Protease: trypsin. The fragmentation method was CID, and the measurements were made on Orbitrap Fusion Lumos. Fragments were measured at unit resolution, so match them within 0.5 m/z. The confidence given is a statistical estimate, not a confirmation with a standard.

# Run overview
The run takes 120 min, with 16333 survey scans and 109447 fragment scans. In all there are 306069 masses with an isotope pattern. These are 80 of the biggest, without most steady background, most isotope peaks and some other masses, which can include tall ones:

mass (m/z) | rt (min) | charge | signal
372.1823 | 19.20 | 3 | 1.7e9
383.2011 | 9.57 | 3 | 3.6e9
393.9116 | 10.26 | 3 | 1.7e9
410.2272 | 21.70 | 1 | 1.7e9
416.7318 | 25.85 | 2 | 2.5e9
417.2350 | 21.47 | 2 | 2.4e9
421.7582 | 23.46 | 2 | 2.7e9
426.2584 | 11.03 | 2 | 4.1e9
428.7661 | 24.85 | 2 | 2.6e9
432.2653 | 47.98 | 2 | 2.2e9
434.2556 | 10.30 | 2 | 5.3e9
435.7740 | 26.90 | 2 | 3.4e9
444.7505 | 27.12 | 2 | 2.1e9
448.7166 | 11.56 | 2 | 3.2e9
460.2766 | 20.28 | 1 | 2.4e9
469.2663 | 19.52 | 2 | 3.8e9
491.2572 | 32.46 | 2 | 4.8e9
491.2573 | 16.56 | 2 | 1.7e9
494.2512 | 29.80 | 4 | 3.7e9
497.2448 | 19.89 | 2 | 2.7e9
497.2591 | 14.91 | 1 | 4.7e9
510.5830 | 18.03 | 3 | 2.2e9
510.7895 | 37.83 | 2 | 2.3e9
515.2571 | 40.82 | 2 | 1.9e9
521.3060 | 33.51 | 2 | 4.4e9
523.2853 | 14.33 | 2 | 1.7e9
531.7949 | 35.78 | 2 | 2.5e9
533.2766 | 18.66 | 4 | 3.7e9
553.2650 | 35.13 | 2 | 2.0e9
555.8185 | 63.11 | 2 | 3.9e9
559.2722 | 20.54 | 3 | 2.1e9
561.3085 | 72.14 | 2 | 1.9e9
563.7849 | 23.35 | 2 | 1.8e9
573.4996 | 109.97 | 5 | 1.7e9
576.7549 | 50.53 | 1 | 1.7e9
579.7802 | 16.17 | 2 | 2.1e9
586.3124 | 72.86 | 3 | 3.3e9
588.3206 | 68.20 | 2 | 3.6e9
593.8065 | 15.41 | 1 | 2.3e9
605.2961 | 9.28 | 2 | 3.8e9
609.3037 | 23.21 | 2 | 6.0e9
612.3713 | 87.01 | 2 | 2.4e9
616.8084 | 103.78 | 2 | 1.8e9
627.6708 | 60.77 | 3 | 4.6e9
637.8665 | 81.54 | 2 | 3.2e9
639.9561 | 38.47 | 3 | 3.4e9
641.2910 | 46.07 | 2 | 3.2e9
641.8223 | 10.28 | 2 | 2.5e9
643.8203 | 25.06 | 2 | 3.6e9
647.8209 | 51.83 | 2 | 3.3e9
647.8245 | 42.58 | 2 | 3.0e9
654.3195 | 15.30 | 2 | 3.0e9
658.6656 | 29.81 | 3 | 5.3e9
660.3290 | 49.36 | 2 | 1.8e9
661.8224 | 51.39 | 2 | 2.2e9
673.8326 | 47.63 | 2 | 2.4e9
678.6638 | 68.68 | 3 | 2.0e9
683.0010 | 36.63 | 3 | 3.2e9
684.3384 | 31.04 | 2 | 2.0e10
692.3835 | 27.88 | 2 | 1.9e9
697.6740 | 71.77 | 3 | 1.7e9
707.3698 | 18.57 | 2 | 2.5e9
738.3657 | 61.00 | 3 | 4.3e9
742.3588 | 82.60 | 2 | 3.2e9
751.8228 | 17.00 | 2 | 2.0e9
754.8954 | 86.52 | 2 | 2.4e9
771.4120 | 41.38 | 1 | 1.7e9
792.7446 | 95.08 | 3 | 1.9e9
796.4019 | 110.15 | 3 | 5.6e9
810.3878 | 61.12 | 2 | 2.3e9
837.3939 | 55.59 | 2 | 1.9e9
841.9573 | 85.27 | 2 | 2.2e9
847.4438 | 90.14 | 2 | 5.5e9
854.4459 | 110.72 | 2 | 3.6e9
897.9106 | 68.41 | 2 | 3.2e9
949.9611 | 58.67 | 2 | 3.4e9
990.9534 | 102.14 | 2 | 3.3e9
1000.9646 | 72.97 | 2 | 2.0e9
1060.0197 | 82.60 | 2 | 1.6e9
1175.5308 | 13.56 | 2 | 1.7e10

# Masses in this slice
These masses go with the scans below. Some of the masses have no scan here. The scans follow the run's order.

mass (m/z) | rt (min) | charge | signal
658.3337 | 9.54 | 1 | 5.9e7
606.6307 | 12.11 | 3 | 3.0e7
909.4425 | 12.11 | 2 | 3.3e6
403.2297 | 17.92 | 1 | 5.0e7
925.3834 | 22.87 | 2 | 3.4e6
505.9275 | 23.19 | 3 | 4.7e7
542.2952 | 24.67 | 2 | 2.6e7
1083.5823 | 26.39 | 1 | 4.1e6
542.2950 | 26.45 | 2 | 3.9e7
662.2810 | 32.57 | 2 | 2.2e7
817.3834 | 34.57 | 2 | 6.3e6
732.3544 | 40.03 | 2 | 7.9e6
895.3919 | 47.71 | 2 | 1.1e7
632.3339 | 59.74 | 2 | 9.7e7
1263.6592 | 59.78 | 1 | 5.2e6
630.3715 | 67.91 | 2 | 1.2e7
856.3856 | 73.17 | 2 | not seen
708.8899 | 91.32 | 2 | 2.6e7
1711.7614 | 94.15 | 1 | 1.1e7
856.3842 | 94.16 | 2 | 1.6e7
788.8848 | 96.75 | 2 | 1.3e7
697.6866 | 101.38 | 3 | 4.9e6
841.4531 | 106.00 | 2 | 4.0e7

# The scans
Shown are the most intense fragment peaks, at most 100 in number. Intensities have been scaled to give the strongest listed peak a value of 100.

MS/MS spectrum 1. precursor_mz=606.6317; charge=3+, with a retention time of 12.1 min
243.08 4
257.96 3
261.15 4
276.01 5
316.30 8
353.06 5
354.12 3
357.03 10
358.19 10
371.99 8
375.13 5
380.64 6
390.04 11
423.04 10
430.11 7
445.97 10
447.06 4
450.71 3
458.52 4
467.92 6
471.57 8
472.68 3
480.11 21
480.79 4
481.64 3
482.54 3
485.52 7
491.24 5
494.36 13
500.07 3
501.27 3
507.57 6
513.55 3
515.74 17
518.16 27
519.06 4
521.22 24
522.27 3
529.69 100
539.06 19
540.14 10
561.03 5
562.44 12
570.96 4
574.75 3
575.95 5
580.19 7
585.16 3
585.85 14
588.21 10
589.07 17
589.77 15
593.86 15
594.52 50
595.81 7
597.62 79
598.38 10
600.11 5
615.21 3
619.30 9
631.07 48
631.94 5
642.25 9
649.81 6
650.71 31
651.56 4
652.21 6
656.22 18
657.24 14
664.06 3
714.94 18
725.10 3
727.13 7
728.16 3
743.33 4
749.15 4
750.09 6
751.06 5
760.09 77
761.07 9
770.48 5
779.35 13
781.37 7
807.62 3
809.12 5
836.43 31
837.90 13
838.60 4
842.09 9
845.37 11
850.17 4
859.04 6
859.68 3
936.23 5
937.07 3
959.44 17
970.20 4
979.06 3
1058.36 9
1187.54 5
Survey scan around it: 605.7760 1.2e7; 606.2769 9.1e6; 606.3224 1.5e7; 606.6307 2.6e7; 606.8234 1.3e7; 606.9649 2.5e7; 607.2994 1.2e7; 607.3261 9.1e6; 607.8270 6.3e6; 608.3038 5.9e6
Ranked matches:
  AANPHGAPENVEIQENK [99%]
Assigned peaks:
261.15 y_2 +NK
390.04 y_3 +E
518.16 y_4 +Q
631.07 y_5 +I
316.30 y_5++
760.09 y_6 +E
781.37 y_14++
491.24 b_5
619.30 b_7 +GA
845.37 b_9 +PE
423.04 b_9++
959.44 b_10 +N
480.11 b_10++
1058.36 b_11 +V
529.69 b_11++
1187.54 b_12 +E
594.52 b_12++
650.71 b_13++ +I
714.94 b_14++ +Q
779.35 b_15++ +E
836.43 b_16++ +N
519.06 y_4 iso1
631.94 y_5 iso1
761.07 y_6 iso1

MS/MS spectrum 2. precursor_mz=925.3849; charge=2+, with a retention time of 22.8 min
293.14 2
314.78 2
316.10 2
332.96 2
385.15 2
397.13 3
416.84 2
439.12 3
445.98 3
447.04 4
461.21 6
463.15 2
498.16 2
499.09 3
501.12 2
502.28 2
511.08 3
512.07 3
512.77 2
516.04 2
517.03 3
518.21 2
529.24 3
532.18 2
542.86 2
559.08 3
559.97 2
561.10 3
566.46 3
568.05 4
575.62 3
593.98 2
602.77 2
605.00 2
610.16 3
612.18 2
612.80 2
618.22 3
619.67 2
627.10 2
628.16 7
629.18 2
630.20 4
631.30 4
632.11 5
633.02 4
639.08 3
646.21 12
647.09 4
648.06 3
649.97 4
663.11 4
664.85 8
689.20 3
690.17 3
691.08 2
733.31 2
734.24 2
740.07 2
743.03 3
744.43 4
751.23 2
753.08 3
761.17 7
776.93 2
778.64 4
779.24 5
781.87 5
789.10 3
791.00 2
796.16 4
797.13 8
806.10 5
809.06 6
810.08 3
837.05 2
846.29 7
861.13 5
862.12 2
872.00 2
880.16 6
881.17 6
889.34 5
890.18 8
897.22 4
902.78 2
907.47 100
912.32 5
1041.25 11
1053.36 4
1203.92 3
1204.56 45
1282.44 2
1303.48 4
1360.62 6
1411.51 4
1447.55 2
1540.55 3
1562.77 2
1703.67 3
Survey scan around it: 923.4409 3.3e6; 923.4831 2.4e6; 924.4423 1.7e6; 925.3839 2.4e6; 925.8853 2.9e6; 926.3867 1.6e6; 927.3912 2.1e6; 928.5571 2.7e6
Ranked matches:
  SAEDSGVYEDGTAEEYK [99%]
Assigned peaks:
439.12 y_3 +EYK
568.05 y_4 +E
797.13 y_7 +GTA
912.32 y_8 +D
1041.25 y_9 +E
1204.56 y_10 +Y
1303.48 y_11 +V
1360.62 y_12 +G
1447.55 y_13 +S
846.29 y_15++ +ED
646.21 b_7
1053.36 b_10 +YED
1282.44 b_13 +GTA
1411.51 b_14 +E
1540.55 b_15 +E
1703.67 b_16 +Y
779.24 y_7-H2O
529.24 b_6-H2O
628.16 b_7-H2O
618.22 a_7
629.18 b_7-H2O iso1
647.09 b_7 iso1

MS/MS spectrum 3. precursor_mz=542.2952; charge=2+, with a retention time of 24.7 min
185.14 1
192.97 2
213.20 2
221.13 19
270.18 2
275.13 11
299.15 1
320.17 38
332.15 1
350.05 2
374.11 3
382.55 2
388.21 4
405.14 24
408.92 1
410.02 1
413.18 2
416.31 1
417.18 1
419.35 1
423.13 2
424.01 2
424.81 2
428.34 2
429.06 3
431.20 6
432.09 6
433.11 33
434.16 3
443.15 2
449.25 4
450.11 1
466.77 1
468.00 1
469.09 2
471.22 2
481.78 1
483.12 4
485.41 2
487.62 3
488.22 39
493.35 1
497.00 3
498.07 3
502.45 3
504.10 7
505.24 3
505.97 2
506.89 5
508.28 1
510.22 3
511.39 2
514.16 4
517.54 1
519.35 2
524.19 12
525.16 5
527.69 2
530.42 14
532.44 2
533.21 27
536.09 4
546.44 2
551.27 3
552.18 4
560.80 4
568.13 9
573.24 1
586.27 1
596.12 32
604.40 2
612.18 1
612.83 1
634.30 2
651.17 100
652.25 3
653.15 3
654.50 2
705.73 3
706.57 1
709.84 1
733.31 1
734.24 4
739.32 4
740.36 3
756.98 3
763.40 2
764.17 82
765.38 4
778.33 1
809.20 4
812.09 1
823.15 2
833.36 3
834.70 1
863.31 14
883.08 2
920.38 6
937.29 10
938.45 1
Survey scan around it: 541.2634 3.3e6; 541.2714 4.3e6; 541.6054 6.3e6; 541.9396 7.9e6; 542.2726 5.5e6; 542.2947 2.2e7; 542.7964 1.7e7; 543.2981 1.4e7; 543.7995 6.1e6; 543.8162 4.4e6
Ranked matches:
  YGIVYGGVQK [80%]
  YGVIYGGVQK [15%]
These differ by one swap of neighbours.
Assigned peaks (best match):
275.13 y_2 +QK
374.11 y_3 +V
431.20 y_4 +G
488.22 y_5 +G
651.17 y_6 +Y
863.31 y_8 +IV
221.13 b_2 +YG
433.11 b_4 +IV
596.12 b_5 +Y
653.15 b_6 +G
809.20 b_8 +GV
937.29 b_9 +Q
471.22 y_5-NH3
192.97 a_2
405.14 a_4
568.13 a_5
533.21 p-H2O++
434.16 b_4 iso1
652.25 y_6 iso1
938.45 b_9 iso1

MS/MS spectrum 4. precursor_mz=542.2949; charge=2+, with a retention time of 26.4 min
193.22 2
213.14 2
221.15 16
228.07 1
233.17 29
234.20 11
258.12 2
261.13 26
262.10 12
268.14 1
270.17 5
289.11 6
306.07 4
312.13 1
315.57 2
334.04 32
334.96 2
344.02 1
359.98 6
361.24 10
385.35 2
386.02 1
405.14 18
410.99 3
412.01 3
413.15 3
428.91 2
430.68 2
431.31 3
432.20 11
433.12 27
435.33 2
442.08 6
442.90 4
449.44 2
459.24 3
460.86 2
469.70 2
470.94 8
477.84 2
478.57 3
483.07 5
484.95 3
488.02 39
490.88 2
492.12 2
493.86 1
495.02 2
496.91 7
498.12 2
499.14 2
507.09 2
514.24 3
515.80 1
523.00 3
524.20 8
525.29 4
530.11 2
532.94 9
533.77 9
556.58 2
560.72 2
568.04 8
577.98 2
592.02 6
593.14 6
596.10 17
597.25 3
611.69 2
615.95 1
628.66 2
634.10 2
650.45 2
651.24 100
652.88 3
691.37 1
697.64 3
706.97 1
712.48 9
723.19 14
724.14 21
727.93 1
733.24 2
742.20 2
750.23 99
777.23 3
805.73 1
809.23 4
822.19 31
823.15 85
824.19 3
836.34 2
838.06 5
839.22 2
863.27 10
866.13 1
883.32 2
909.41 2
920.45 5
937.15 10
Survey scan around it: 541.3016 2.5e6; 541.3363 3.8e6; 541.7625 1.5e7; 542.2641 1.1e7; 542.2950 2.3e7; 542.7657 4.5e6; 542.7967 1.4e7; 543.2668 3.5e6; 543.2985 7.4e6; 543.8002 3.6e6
Ranked matches:
  YGIVYGGVQK [99%]
Assigned peaks:
488.02 y_5
651.24 y_6 +Y
750.23 y_7 +V
863.27 y_8 +I
432.20 y_8++
221.15 b_2 +YG
334.04 b_3 +I
433.12 b_4 +V
596.10 b_5 +Y
809.23 b_8 +GGV
937.15 b_9 +Q
413.15 y_4-H2O
634.10 y_6-NH3
306.07 a_3
405.14 a_4
532.94 p-H2O++
597.25 b_5 iso1

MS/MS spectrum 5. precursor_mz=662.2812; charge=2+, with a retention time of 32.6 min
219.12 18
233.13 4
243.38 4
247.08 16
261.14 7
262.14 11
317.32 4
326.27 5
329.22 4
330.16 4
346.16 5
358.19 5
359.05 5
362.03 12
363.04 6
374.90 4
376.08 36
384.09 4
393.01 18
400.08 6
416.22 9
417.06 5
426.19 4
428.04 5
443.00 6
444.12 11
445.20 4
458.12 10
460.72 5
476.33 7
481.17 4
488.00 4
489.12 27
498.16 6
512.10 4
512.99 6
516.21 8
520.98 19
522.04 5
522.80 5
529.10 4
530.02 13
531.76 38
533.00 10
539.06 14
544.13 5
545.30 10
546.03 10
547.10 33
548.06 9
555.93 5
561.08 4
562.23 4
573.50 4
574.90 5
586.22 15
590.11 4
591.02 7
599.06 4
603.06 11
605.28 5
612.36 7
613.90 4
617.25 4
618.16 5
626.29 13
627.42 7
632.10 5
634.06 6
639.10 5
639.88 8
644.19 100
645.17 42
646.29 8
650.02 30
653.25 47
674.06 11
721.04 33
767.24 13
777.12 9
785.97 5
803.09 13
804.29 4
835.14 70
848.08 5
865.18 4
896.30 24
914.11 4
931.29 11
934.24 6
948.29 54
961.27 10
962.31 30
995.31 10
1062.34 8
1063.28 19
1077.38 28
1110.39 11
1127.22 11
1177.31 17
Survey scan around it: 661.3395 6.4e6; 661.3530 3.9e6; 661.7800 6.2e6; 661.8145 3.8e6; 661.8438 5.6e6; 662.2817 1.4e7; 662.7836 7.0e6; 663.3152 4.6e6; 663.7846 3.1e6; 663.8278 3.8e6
Ranked matches:
  DMELNAEQMDK [99%]
Assigned peaks:
262.14 y_2 +DK
393.01 y_3 +M
520.98 y_4 +Q
650.02 y_5 +E
721.04 y_6 +A
835.14 y_7 +N
948.29 y_8 +L
1077.38 y_9 +E
539.06 y_9++
247.08 b_2 +DM
376.08 b_3 +E
489.12 b_4 +L
603.06 b_5 +N
674.06 b_6 +A
803.09 b_7 +E
931.29 b_8 +Q
1062.34 b_9 +M
1177.31 b_10 +D
632.10 y_5-H2O
586.22 b_5-NH3
914.11 b_8-NH3
219.12 a_2
653.25 p-H2O++
522.04 y_4 iso1
804.29 b_7 iso1

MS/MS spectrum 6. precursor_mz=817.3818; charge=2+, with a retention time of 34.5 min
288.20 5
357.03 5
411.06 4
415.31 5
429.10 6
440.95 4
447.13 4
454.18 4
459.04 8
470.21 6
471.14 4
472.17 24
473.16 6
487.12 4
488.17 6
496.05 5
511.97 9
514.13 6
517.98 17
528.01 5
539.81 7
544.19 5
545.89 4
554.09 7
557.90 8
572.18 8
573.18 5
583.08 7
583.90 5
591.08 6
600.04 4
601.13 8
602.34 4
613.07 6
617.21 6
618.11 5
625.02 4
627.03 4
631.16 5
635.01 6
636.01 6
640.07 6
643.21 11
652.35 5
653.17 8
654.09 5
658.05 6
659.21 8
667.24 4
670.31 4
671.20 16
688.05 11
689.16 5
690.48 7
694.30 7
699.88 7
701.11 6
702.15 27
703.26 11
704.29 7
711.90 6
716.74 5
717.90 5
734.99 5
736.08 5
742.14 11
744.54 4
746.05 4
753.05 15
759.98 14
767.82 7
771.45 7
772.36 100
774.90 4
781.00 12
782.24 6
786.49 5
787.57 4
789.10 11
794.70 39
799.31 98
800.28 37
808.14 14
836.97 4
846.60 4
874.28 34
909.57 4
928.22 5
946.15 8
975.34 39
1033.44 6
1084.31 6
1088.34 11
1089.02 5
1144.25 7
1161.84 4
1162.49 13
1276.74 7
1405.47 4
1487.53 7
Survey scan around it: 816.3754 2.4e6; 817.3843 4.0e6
Ranked matches:
  VEEGMLTGESEPVEK [99%]
Assigned peaks:
472.17 y_4
601.13 y_5 +E
688.05 y_6 +S
874.28 y_8 +GE
975.34 y_9 +T
1088.34 y_10 +L
1405.47 y_13 +EGM
659.21 b_6
759.98 b_7 +T
946.15 b_9 +GE
1033.44 b_10 +S
1162.49 b_11 +E
1487.53 b_14 +PVE
357.03 y_3-H2O
454.18 y_4-H2O
583.08 y_5-H2O
671.20 y_6-NH3
528.01 b_5-H2O
742.14 b_7-H2O
799.31 b_8-H2O
928.22 b_9-H2O
1144.25 b_11-H2O
517.98 a_5
631.16 a_6
808.14 p-H2O++
473.16 y_4 iso1
689.16 y_6 iso1
800.28 b_8-H2O iso1

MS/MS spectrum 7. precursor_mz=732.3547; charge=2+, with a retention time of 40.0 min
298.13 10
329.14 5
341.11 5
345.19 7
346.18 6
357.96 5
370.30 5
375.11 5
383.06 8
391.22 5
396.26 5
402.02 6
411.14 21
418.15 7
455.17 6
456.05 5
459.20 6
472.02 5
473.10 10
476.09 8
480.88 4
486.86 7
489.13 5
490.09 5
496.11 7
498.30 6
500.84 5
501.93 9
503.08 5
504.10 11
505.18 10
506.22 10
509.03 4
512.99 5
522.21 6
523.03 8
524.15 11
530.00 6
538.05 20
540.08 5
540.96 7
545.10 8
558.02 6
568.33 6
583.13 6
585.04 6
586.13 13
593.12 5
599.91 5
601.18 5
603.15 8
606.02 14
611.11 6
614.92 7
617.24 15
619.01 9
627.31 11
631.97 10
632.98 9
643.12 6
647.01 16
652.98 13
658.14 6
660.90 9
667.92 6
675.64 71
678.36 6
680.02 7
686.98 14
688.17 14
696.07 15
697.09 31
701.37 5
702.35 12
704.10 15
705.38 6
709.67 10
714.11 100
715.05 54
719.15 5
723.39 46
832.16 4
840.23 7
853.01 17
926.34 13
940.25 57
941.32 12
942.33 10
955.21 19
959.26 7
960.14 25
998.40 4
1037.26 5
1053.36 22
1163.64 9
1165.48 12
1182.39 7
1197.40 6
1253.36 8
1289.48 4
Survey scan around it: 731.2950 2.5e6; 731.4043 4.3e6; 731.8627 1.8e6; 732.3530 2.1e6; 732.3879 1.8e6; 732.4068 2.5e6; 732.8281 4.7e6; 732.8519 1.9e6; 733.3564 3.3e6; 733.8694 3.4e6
Ranked matches:
  IPAEISEADYAER [99%]
Assigned peaks:
375.11 y_3 +AER
538.05 y_4 +Y
940.25 y_8
1053.36 y_9 +I
1182.39 y_10 +E
1253.36 y_11 +A
627.31 y_11++
675.64 y_12++ +P
411.14 b_4
524.15 b_5 +I
926.34 b_9
1289.48 b_12 +YAE
506.22 b_5-H2O
593.12 b_6-H2O
383.06 a_4
496.11 a_5
723.39 p-H2O++
941.32 y_8 iso1

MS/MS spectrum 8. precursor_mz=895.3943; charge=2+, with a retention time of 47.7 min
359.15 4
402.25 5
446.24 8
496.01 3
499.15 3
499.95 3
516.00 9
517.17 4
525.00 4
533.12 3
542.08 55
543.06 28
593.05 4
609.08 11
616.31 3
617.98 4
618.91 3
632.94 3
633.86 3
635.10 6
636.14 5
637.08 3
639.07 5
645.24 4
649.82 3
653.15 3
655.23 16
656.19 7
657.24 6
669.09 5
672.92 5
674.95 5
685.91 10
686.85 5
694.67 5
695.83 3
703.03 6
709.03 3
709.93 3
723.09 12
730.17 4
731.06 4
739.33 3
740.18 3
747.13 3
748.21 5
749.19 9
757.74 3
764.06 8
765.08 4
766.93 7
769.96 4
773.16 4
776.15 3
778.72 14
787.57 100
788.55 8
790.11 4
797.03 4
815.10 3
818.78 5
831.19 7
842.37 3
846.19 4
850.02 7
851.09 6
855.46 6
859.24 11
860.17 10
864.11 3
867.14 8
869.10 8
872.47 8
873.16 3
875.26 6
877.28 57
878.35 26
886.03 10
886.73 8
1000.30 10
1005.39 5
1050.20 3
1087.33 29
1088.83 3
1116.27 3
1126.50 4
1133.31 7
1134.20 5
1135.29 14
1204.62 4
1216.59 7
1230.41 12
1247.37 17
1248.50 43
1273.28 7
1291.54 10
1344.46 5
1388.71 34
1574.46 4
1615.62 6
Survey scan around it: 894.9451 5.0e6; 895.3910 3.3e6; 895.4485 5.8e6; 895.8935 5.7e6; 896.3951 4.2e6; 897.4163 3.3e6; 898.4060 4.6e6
Ranked matches:
  TNWN[Deamidated]GESNYNYSALR [99%]
Assigned peaks:
359.15 y_3 +ALR
446.24 y_4 +S
609.08 y_5 +Y
723.09 y_6 +N
1000.30 y_8 +NY
1087.33 y_9 +S
1273.28 y_11 +GE
1388.71 y_12 +N[Deamidated]
1574.46 y_13 +W
787.57 y_13++
703.03 b_6
790.11 b_7 +S
1344.46 b_11
1615.62 b_14 +SAL
778.72 y_13-H2O++
499.15 b_4-H2O
499.95 b_4-NH3
773.16 b_7-NH3
1050.20 b_9-NH3
685.91 b_6-NH3 or y_12-H2O++

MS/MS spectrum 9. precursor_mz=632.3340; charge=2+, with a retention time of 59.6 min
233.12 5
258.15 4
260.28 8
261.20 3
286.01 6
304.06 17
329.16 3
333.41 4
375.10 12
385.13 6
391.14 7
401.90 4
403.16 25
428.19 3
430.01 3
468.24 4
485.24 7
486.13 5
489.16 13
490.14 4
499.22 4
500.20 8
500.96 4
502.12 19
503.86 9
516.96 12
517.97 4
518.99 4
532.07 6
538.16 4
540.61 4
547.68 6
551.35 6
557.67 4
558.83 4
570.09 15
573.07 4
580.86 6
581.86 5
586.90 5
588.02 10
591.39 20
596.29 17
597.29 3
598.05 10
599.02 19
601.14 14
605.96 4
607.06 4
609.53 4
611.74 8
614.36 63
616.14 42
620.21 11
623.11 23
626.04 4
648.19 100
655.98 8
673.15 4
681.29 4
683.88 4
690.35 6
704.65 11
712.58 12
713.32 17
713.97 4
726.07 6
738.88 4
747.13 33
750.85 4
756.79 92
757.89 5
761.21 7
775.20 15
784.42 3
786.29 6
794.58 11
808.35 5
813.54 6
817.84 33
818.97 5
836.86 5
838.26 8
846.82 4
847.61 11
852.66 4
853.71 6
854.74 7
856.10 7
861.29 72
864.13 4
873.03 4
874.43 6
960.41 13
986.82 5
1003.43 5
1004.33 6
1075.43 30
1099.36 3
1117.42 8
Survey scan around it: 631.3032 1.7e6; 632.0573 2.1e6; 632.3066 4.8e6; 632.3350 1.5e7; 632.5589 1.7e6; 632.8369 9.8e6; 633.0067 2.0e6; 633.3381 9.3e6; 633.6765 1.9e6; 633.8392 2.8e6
Ranked matches:
  TSDVNVGSLMLK [99%]
Assigned peaks:
260.28 y_2 +LK
391.14 y_3 +M
591.39 y_5 +SL
648.19 y_6 +G
747.13 y_7 +V
861.29 y_8 +N
960.41 y_9 +V
1075.43 y_10 +D
304.06 b_3 +TSD
403.16 b_4 +V
516.96 b_5 +N
616.14 b_6 +V
673.15 b_7 +G
1004.33 b_10 +SLM
1117.42 b_11 +L
286.01 b_3-H2O
385.13 b_4-H2O
499.22 b_5-H2O
500.20 b_5-NH3
598.05 b_6-H2O
599.02 b_6-NH3
1099.36 b_11-H2O
375.10 a_4
489.16 a_5
623.11 p-H2O++
517.97 b_5 iso1

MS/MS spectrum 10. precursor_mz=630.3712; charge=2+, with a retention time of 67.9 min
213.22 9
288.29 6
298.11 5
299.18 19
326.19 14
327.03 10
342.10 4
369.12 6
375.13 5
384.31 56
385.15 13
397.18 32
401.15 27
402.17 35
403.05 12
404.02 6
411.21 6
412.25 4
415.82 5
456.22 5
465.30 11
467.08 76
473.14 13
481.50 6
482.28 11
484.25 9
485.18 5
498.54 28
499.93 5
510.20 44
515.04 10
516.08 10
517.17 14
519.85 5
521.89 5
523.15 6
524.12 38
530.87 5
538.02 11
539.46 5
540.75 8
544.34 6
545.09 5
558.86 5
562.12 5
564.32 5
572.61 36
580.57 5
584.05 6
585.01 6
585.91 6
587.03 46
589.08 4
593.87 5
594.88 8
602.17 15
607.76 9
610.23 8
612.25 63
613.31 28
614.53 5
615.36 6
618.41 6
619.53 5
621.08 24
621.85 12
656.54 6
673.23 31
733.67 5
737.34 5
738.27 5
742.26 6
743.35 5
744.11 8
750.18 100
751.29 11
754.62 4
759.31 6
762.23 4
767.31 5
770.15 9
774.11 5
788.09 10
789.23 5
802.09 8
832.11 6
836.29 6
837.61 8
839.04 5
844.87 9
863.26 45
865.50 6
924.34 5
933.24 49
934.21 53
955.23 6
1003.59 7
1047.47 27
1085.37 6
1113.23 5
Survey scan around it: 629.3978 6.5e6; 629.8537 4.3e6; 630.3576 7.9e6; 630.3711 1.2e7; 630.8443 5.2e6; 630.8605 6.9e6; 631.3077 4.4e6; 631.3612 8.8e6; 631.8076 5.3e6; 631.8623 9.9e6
Ranked matches:
  VLLAIYNPATGK [98%]
Assigned peaks:
473.14 y_5
587.03 y_6 +N
750.18 y_7 +Y
863.26 y_8 +I
934.21 y_9 +A
1047.47 y_10 +L
524.12 y_10++
326.19 b_3 +VLL
397.18 b_4 +A
510.20 b_5 +I
673.23 b_6 +Y
298.11 a_3
369.12 a_4
482.28 a_5
759.31 a_7
621.08 p-H2O++
751.29 y_7 iso1

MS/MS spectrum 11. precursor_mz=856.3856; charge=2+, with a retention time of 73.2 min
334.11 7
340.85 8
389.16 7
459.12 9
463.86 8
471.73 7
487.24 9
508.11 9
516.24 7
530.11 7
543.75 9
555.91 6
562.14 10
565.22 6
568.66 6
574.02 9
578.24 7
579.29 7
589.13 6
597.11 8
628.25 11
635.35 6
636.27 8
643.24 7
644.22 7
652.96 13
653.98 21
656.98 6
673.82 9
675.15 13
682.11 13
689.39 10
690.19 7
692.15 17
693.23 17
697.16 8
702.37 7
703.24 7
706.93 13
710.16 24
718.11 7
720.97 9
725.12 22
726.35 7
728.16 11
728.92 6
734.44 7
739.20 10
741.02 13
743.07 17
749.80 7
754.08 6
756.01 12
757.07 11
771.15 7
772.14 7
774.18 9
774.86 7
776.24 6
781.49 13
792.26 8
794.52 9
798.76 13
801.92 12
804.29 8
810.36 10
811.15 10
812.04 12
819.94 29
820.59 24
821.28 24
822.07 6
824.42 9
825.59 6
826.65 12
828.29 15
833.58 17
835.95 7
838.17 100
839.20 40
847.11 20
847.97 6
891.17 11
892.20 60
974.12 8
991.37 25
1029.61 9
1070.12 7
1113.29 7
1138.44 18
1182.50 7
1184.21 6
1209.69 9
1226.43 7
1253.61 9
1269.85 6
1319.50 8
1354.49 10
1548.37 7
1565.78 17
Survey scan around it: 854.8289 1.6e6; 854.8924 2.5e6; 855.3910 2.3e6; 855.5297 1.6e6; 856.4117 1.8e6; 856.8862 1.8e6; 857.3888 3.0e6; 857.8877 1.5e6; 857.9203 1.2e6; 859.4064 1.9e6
Ranked matches:
  C[Nethylmaleimide]ETDFVAQNADFVK [99%]
Assigned peaks:
508.11 y_4
579.29 y_5 +A
693.23 y_6 +N
821.28 y_7 +Q
892.20 y_8 +A
991.37 y_9 +V
1138.44 y_10 +F
1253.61 y_11 +D
1354.49 y_12 +T
459.12 b_3 +C[Nethylmaleimide]ET
574.02 b_4 +D
720.97 b_5 +F
891.17 b_7 +VA
1319.50 b_11
562.14 y_5-NH3
675.15 y_6-H2O
804.29 y_7-NH3
555.91 b_4-H2O
703.24 b_5-H2O
1548.37 b_13-NH3
792.26 a_6
847.11 p-H2O++

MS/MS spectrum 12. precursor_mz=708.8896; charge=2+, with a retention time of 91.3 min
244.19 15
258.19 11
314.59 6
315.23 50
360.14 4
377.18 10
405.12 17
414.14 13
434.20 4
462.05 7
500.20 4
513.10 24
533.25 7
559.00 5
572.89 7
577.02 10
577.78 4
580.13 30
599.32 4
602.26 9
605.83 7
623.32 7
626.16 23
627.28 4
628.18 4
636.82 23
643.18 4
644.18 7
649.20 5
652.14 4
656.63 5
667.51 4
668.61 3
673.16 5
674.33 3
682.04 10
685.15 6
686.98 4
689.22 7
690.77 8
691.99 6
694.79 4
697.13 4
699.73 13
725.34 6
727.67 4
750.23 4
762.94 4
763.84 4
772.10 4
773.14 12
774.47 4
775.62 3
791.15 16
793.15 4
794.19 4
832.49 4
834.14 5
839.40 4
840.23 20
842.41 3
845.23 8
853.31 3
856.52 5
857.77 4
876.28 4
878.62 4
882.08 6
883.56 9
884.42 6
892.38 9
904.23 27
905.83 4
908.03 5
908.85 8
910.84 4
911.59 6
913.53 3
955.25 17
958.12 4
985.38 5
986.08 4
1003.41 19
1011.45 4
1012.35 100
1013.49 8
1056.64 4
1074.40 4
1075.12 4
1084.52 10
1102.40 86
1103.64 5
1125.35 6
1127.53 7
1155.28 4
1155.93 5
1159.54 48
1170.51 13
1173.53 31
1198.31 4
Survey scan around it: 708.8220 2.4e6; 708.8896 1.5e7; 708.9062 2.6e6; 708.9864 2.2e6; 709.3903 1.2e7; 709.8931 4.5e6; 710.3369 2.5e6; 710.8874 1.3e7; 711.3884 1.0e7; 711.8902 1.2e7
Ranked matches:
  SGLFGDDVIVVAPK [99%]
Assigned peaks:
244.19 y_2 +PK
315.23 y_3 +A
414.14 y_4 +V
513.10 y_5 +V
626.16 y_6 +I
725.34 y_7 +V
840.23 y_8 +D
955.25 y_9 +D
1012.35 y_10 +G
1159.54 y_11 +F
580.13 y_11++
636.82 y_12++ +L
258.19 b_3 +SGL
405.12 b_4 +F
462.05 b_5 +G
577.02 b_6 +D
791.15 b_8 +DV
904.23 b_9 +I
1003.41 b_10 +V
1102.40 b_11 +V
1173.53 b_12 +A
559.00 b_6-H2O
773.14 b_8-H2O
985.38 b_10-H2O
1084.52 b_11-H2O
377.18 a_4
699.73 p-H2O++
627.28 y_6 iso1
1013.49 y_10 iso1

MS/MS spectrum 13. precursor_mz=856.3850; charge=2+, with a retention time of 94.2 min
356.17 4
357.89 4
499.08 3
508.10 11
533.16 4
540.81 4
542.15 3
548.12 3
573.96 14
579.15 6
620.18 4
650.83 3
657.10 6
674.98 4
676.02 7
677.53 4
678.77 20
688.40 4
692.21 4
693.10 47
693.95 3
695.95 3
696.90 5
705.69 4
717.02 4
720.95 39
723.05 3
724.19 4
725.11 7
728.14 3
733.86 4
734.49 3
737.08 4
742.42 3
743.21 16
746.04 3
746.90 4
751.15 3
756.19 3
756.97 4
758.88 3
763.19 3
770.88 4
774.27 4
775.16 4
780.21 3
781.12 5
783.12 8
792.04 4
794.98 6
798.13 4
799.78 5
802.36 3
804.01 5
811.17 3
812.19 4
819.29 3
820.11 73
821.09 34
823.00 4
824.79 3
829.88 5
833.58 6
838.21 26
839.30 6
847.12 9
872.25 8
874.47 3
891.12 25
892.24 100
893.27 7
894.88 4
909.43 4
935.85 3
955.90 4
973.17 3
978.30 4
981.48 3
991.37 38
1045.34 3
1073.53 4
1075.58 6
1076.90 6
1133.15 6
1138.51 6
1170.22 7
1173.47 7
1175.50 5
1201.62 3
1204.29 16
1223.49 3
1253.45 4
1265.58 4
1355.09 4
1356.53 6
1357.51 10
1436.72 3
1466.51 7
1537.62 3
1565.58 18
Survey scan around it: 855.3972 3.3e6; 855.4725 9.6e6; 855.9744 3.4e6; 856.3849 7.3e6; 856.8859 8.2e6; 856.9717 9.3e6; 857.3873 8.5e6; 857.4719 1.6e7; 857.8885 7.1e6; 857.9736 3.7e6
The same precursor as scan 11, but 21 min later. Shared peaks include scan 11's b_5, b_7, y_4, y_5, y_6, y_8, y_9 and y_11.
Ranked matches:
  C[Nethylmaleimide]ETDFVAQNADFVK [99%]
Assigned peaks:
508.10 y_4
579.15 y_5 +A
693.10 y_6 +N
892.24 y_8 +AQ
991.37 y_9 +V
1253.45 y_11 +DF
357.89 b_2 +C[Nethylmaleimide]E
573.96 b_4 +TD
720.95 b_5 +F
820.11 b_6 +V
891.12 b_7 +A
1204.29 b_10 +QNA
1565.58 b_13 +DFV
792.04 a_6
847.12 p-H2O++
693.95 y_6 iso1
893.27 y_8 iso1

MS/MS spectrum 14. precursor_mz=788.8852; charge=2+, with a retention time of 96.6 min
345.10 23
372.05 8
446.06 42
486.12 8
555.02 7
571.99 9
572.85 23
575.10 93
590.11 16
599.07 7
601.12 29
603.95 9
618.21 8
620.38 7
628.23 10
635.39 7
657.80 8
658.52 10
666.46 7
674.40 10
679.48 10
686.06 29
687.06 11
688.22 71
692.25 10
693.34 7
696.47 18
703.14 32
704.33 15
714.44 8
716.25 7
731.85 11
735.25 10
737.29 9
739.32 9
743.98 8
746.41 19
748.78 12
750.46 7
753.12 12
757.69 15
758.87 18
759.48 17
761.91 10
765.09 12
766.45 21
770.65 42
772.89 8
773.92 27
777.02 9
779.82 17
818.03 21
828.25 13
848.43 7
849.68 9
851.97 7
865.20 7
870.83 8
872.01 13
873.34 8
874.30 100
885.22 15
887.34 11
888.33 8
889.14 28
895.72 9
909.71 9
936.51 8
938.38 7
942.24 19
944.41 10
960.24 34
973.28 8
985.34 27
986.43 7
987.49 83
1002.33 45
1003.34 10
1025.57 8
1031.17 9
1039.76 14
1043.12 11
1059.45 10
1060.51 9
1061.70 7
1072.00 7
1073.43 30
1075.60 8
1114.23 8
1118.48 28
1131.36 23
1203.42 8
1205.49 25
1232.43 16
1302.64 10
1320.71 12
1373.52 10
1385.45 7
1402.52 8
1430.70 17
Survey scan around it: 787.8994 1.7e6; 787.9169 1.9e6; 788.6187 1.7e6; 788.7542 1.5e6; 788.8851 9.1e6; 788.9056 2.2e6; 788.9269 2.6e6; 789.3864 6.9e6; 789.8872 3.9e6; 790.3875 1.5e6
Ranked matches:
  ANADSMLDAIETGLR [99%]
Assigned peaks:
345.10 y_3 +GLR
446.06 y_4 +T
575.10 y_5 +E
688.22 y_6 +I
874.30 y_8 +DA
987.49 y_9 +L
1118.48 y_10 +M
1205.49 y_11 +S
372.05 b_4
590.11 b_6 +SM
703.14 b_7 +L
889.14 b_9 +DA
1002.33 b_10 +I
1131.36 b_11 +E
1232.43 b_12 +T
1402.52 b_14 +GL
1373.52 y_13-H2O
571.99 b_6-H2O
1385.45 b_14-NH3
779.82 p-H2O++
704.33 b_7 iso1
1003.34 b_10 iso1

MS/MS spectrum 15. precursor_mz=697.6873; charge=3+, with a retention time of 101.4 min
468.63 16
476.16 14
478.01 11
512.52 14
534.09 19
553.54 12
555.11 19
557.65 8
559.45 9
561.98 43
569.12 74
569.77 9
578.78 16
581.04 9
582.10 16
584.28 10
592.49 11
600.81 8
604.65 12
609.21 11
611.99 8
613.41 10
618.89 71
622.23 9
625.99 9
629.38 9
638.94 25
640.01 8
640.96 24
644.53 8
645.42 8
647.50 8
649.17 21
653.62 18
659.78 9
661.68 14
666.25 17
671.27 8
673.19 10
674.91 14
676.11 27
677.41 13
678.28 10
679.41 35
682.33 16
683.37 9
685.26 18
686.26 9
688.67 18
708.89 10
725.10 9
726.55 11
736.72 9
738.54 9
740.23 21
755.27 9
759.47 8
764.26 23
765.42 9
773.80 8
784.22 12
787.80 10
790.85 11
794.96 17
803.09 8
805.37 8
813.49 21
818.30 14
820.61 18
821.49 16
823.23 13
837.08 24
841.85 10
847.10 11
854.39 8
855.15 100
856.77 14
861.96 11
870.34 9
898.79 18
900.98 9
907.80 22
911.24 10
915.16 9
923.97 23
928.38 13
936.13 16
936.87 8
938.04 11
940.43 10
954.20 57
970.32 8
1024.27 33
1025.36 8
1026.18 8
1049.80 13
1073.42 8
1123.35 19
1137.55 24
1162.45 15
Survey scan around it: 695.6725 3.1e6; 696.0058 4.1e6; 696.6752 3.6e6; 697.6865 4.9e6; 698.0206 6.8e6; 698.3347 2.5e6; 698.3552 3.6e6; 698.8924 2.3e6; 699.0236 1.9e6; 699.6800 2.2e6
Ranked matches:
  LYPHAC[Nethylmaleimide]TLLVDTYDTLK [99%]
Assigned peaks:
476.16 y_4
740.23 y_6 +TY
855.15 y_7 +D
954.20 y_8 +V
534.09 y_9++ +L
755.27 y_12++ +C[Nethylmaleimide]TL
790.85 y_13++ +A
582.10 b_5
911.24 b_7 +C[Nethylmaleimide]T
1024.27 b_8 +L
512.52 b_8++
569.12 b_9++ +L
618.89 b_10++ +V
676.11 b_11++ +D
1025.36 b_8 iso1

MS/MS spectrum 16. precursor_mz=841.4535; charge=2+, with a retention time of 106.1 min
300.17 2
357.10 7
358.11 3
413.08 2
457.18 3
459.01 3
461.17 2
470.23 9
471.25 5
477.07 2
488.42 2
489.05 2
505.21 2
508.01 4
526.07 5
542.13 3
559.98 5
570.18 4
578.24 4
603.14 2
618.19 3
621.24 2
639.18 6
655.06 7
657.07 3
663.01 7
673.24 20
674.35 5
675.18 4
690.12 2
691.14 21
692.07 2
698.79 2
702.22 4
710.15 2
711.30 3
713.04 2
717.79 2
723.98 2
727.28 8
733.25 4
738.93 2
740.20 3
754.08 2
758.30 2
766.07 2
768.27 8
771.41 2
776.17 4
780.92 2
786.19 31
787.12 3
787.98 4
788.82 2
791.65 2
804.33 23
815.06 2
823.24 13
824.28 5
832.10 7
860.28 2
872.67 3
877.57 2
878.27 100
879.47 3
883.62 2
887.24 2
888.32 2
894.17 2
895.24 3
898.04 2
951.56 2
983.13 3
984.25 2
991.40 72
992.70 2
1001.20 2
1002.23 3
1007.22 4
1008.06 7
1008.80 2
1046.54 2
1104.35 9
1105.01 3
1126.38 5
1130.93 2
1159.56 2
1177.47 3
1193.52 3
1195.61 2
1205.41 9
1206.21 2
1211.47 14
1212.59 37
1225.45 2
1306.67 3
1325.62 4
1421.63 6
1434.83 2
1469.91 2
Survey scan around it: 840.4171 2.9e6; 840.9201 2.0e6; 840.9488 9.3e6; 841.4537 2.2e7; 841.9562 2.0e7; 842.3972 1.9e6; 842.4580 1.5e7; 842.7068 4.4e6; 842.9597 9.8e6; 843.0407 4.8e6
Ranked matches:
  LFSETILPYLEQTK [99%]
Assigned peaks:
505.21 y_4
618.19 y_5 +L
878.27 y_7 +PY
991.40 y_8 +L
1104.35 y_9 +I
1205.41 y_10 +T
603.14 y_10++
1421.63 y_12 +SE
711.30 y_12++
477.07 b_4
578.24 b_5 +T
691.14 b_6 +I
804.33 b_7 +L
1177.47 b_10 +PYL
1306.67 b_11 +E
459.01 b_4-H2O
673.24 b_6-H2O
786.19 b_7-H2O
674.35 b_6-H2O iso1
692.07 b_6 iso1
787.12 b_7-H2O iso1
879.47 y_7 iso1

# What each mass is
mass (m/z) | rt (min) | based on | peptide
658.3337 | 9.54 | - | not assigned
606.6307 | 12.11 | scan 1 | AANPHGAPENVEIQENK
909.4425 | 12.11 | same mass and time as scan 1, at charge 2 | AANPHGAPENVEIQENK
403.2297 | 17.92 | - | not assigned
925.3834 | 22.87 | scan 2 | SAEDSGVYEDGTAEEYK
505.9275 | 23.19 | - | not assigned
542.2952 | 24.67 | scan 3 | YGIVYGGVQK (uncertain)
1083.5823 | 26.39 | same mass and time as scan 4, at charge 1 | YGIVYGGVQK
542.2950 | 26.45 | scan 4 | YGIVYGGVQK
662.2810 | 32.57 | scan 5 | DMELNAEQMDK
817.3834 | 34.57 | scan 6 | VEEGMLTGESEPVEK
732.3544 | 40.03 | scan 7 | IPAEISEADYAER
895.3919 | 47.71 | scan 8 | TNWN[Deamidated]GESNYNYSALR
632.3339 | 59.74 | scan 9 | TSDVNVGSLMLK
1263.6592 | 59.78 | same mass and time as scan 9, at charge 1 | TSDVNVGSLMLK
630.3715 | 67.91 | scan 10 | VLLAIYNPATGK
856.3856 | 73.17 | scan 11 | C[Nethylmaleimide]ETDFVAQNADFVK
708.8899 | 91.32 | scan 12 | SGLFGDDVIVVAPK
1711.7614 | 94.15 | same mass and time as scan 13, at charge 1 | C[Nethylmaleimide]ETDFVAQNADFVK
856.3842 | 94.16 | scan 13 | C[Nethylmaleimide]ETDFVAQNADFVK
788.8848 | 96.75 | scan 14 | ANADSMLDAIETGLR
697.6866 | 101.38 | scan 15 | LYPHAC[Nethylmaleimide]TLLVDTYDTLK
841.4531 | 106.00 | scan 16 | LFSETILPYLEQTK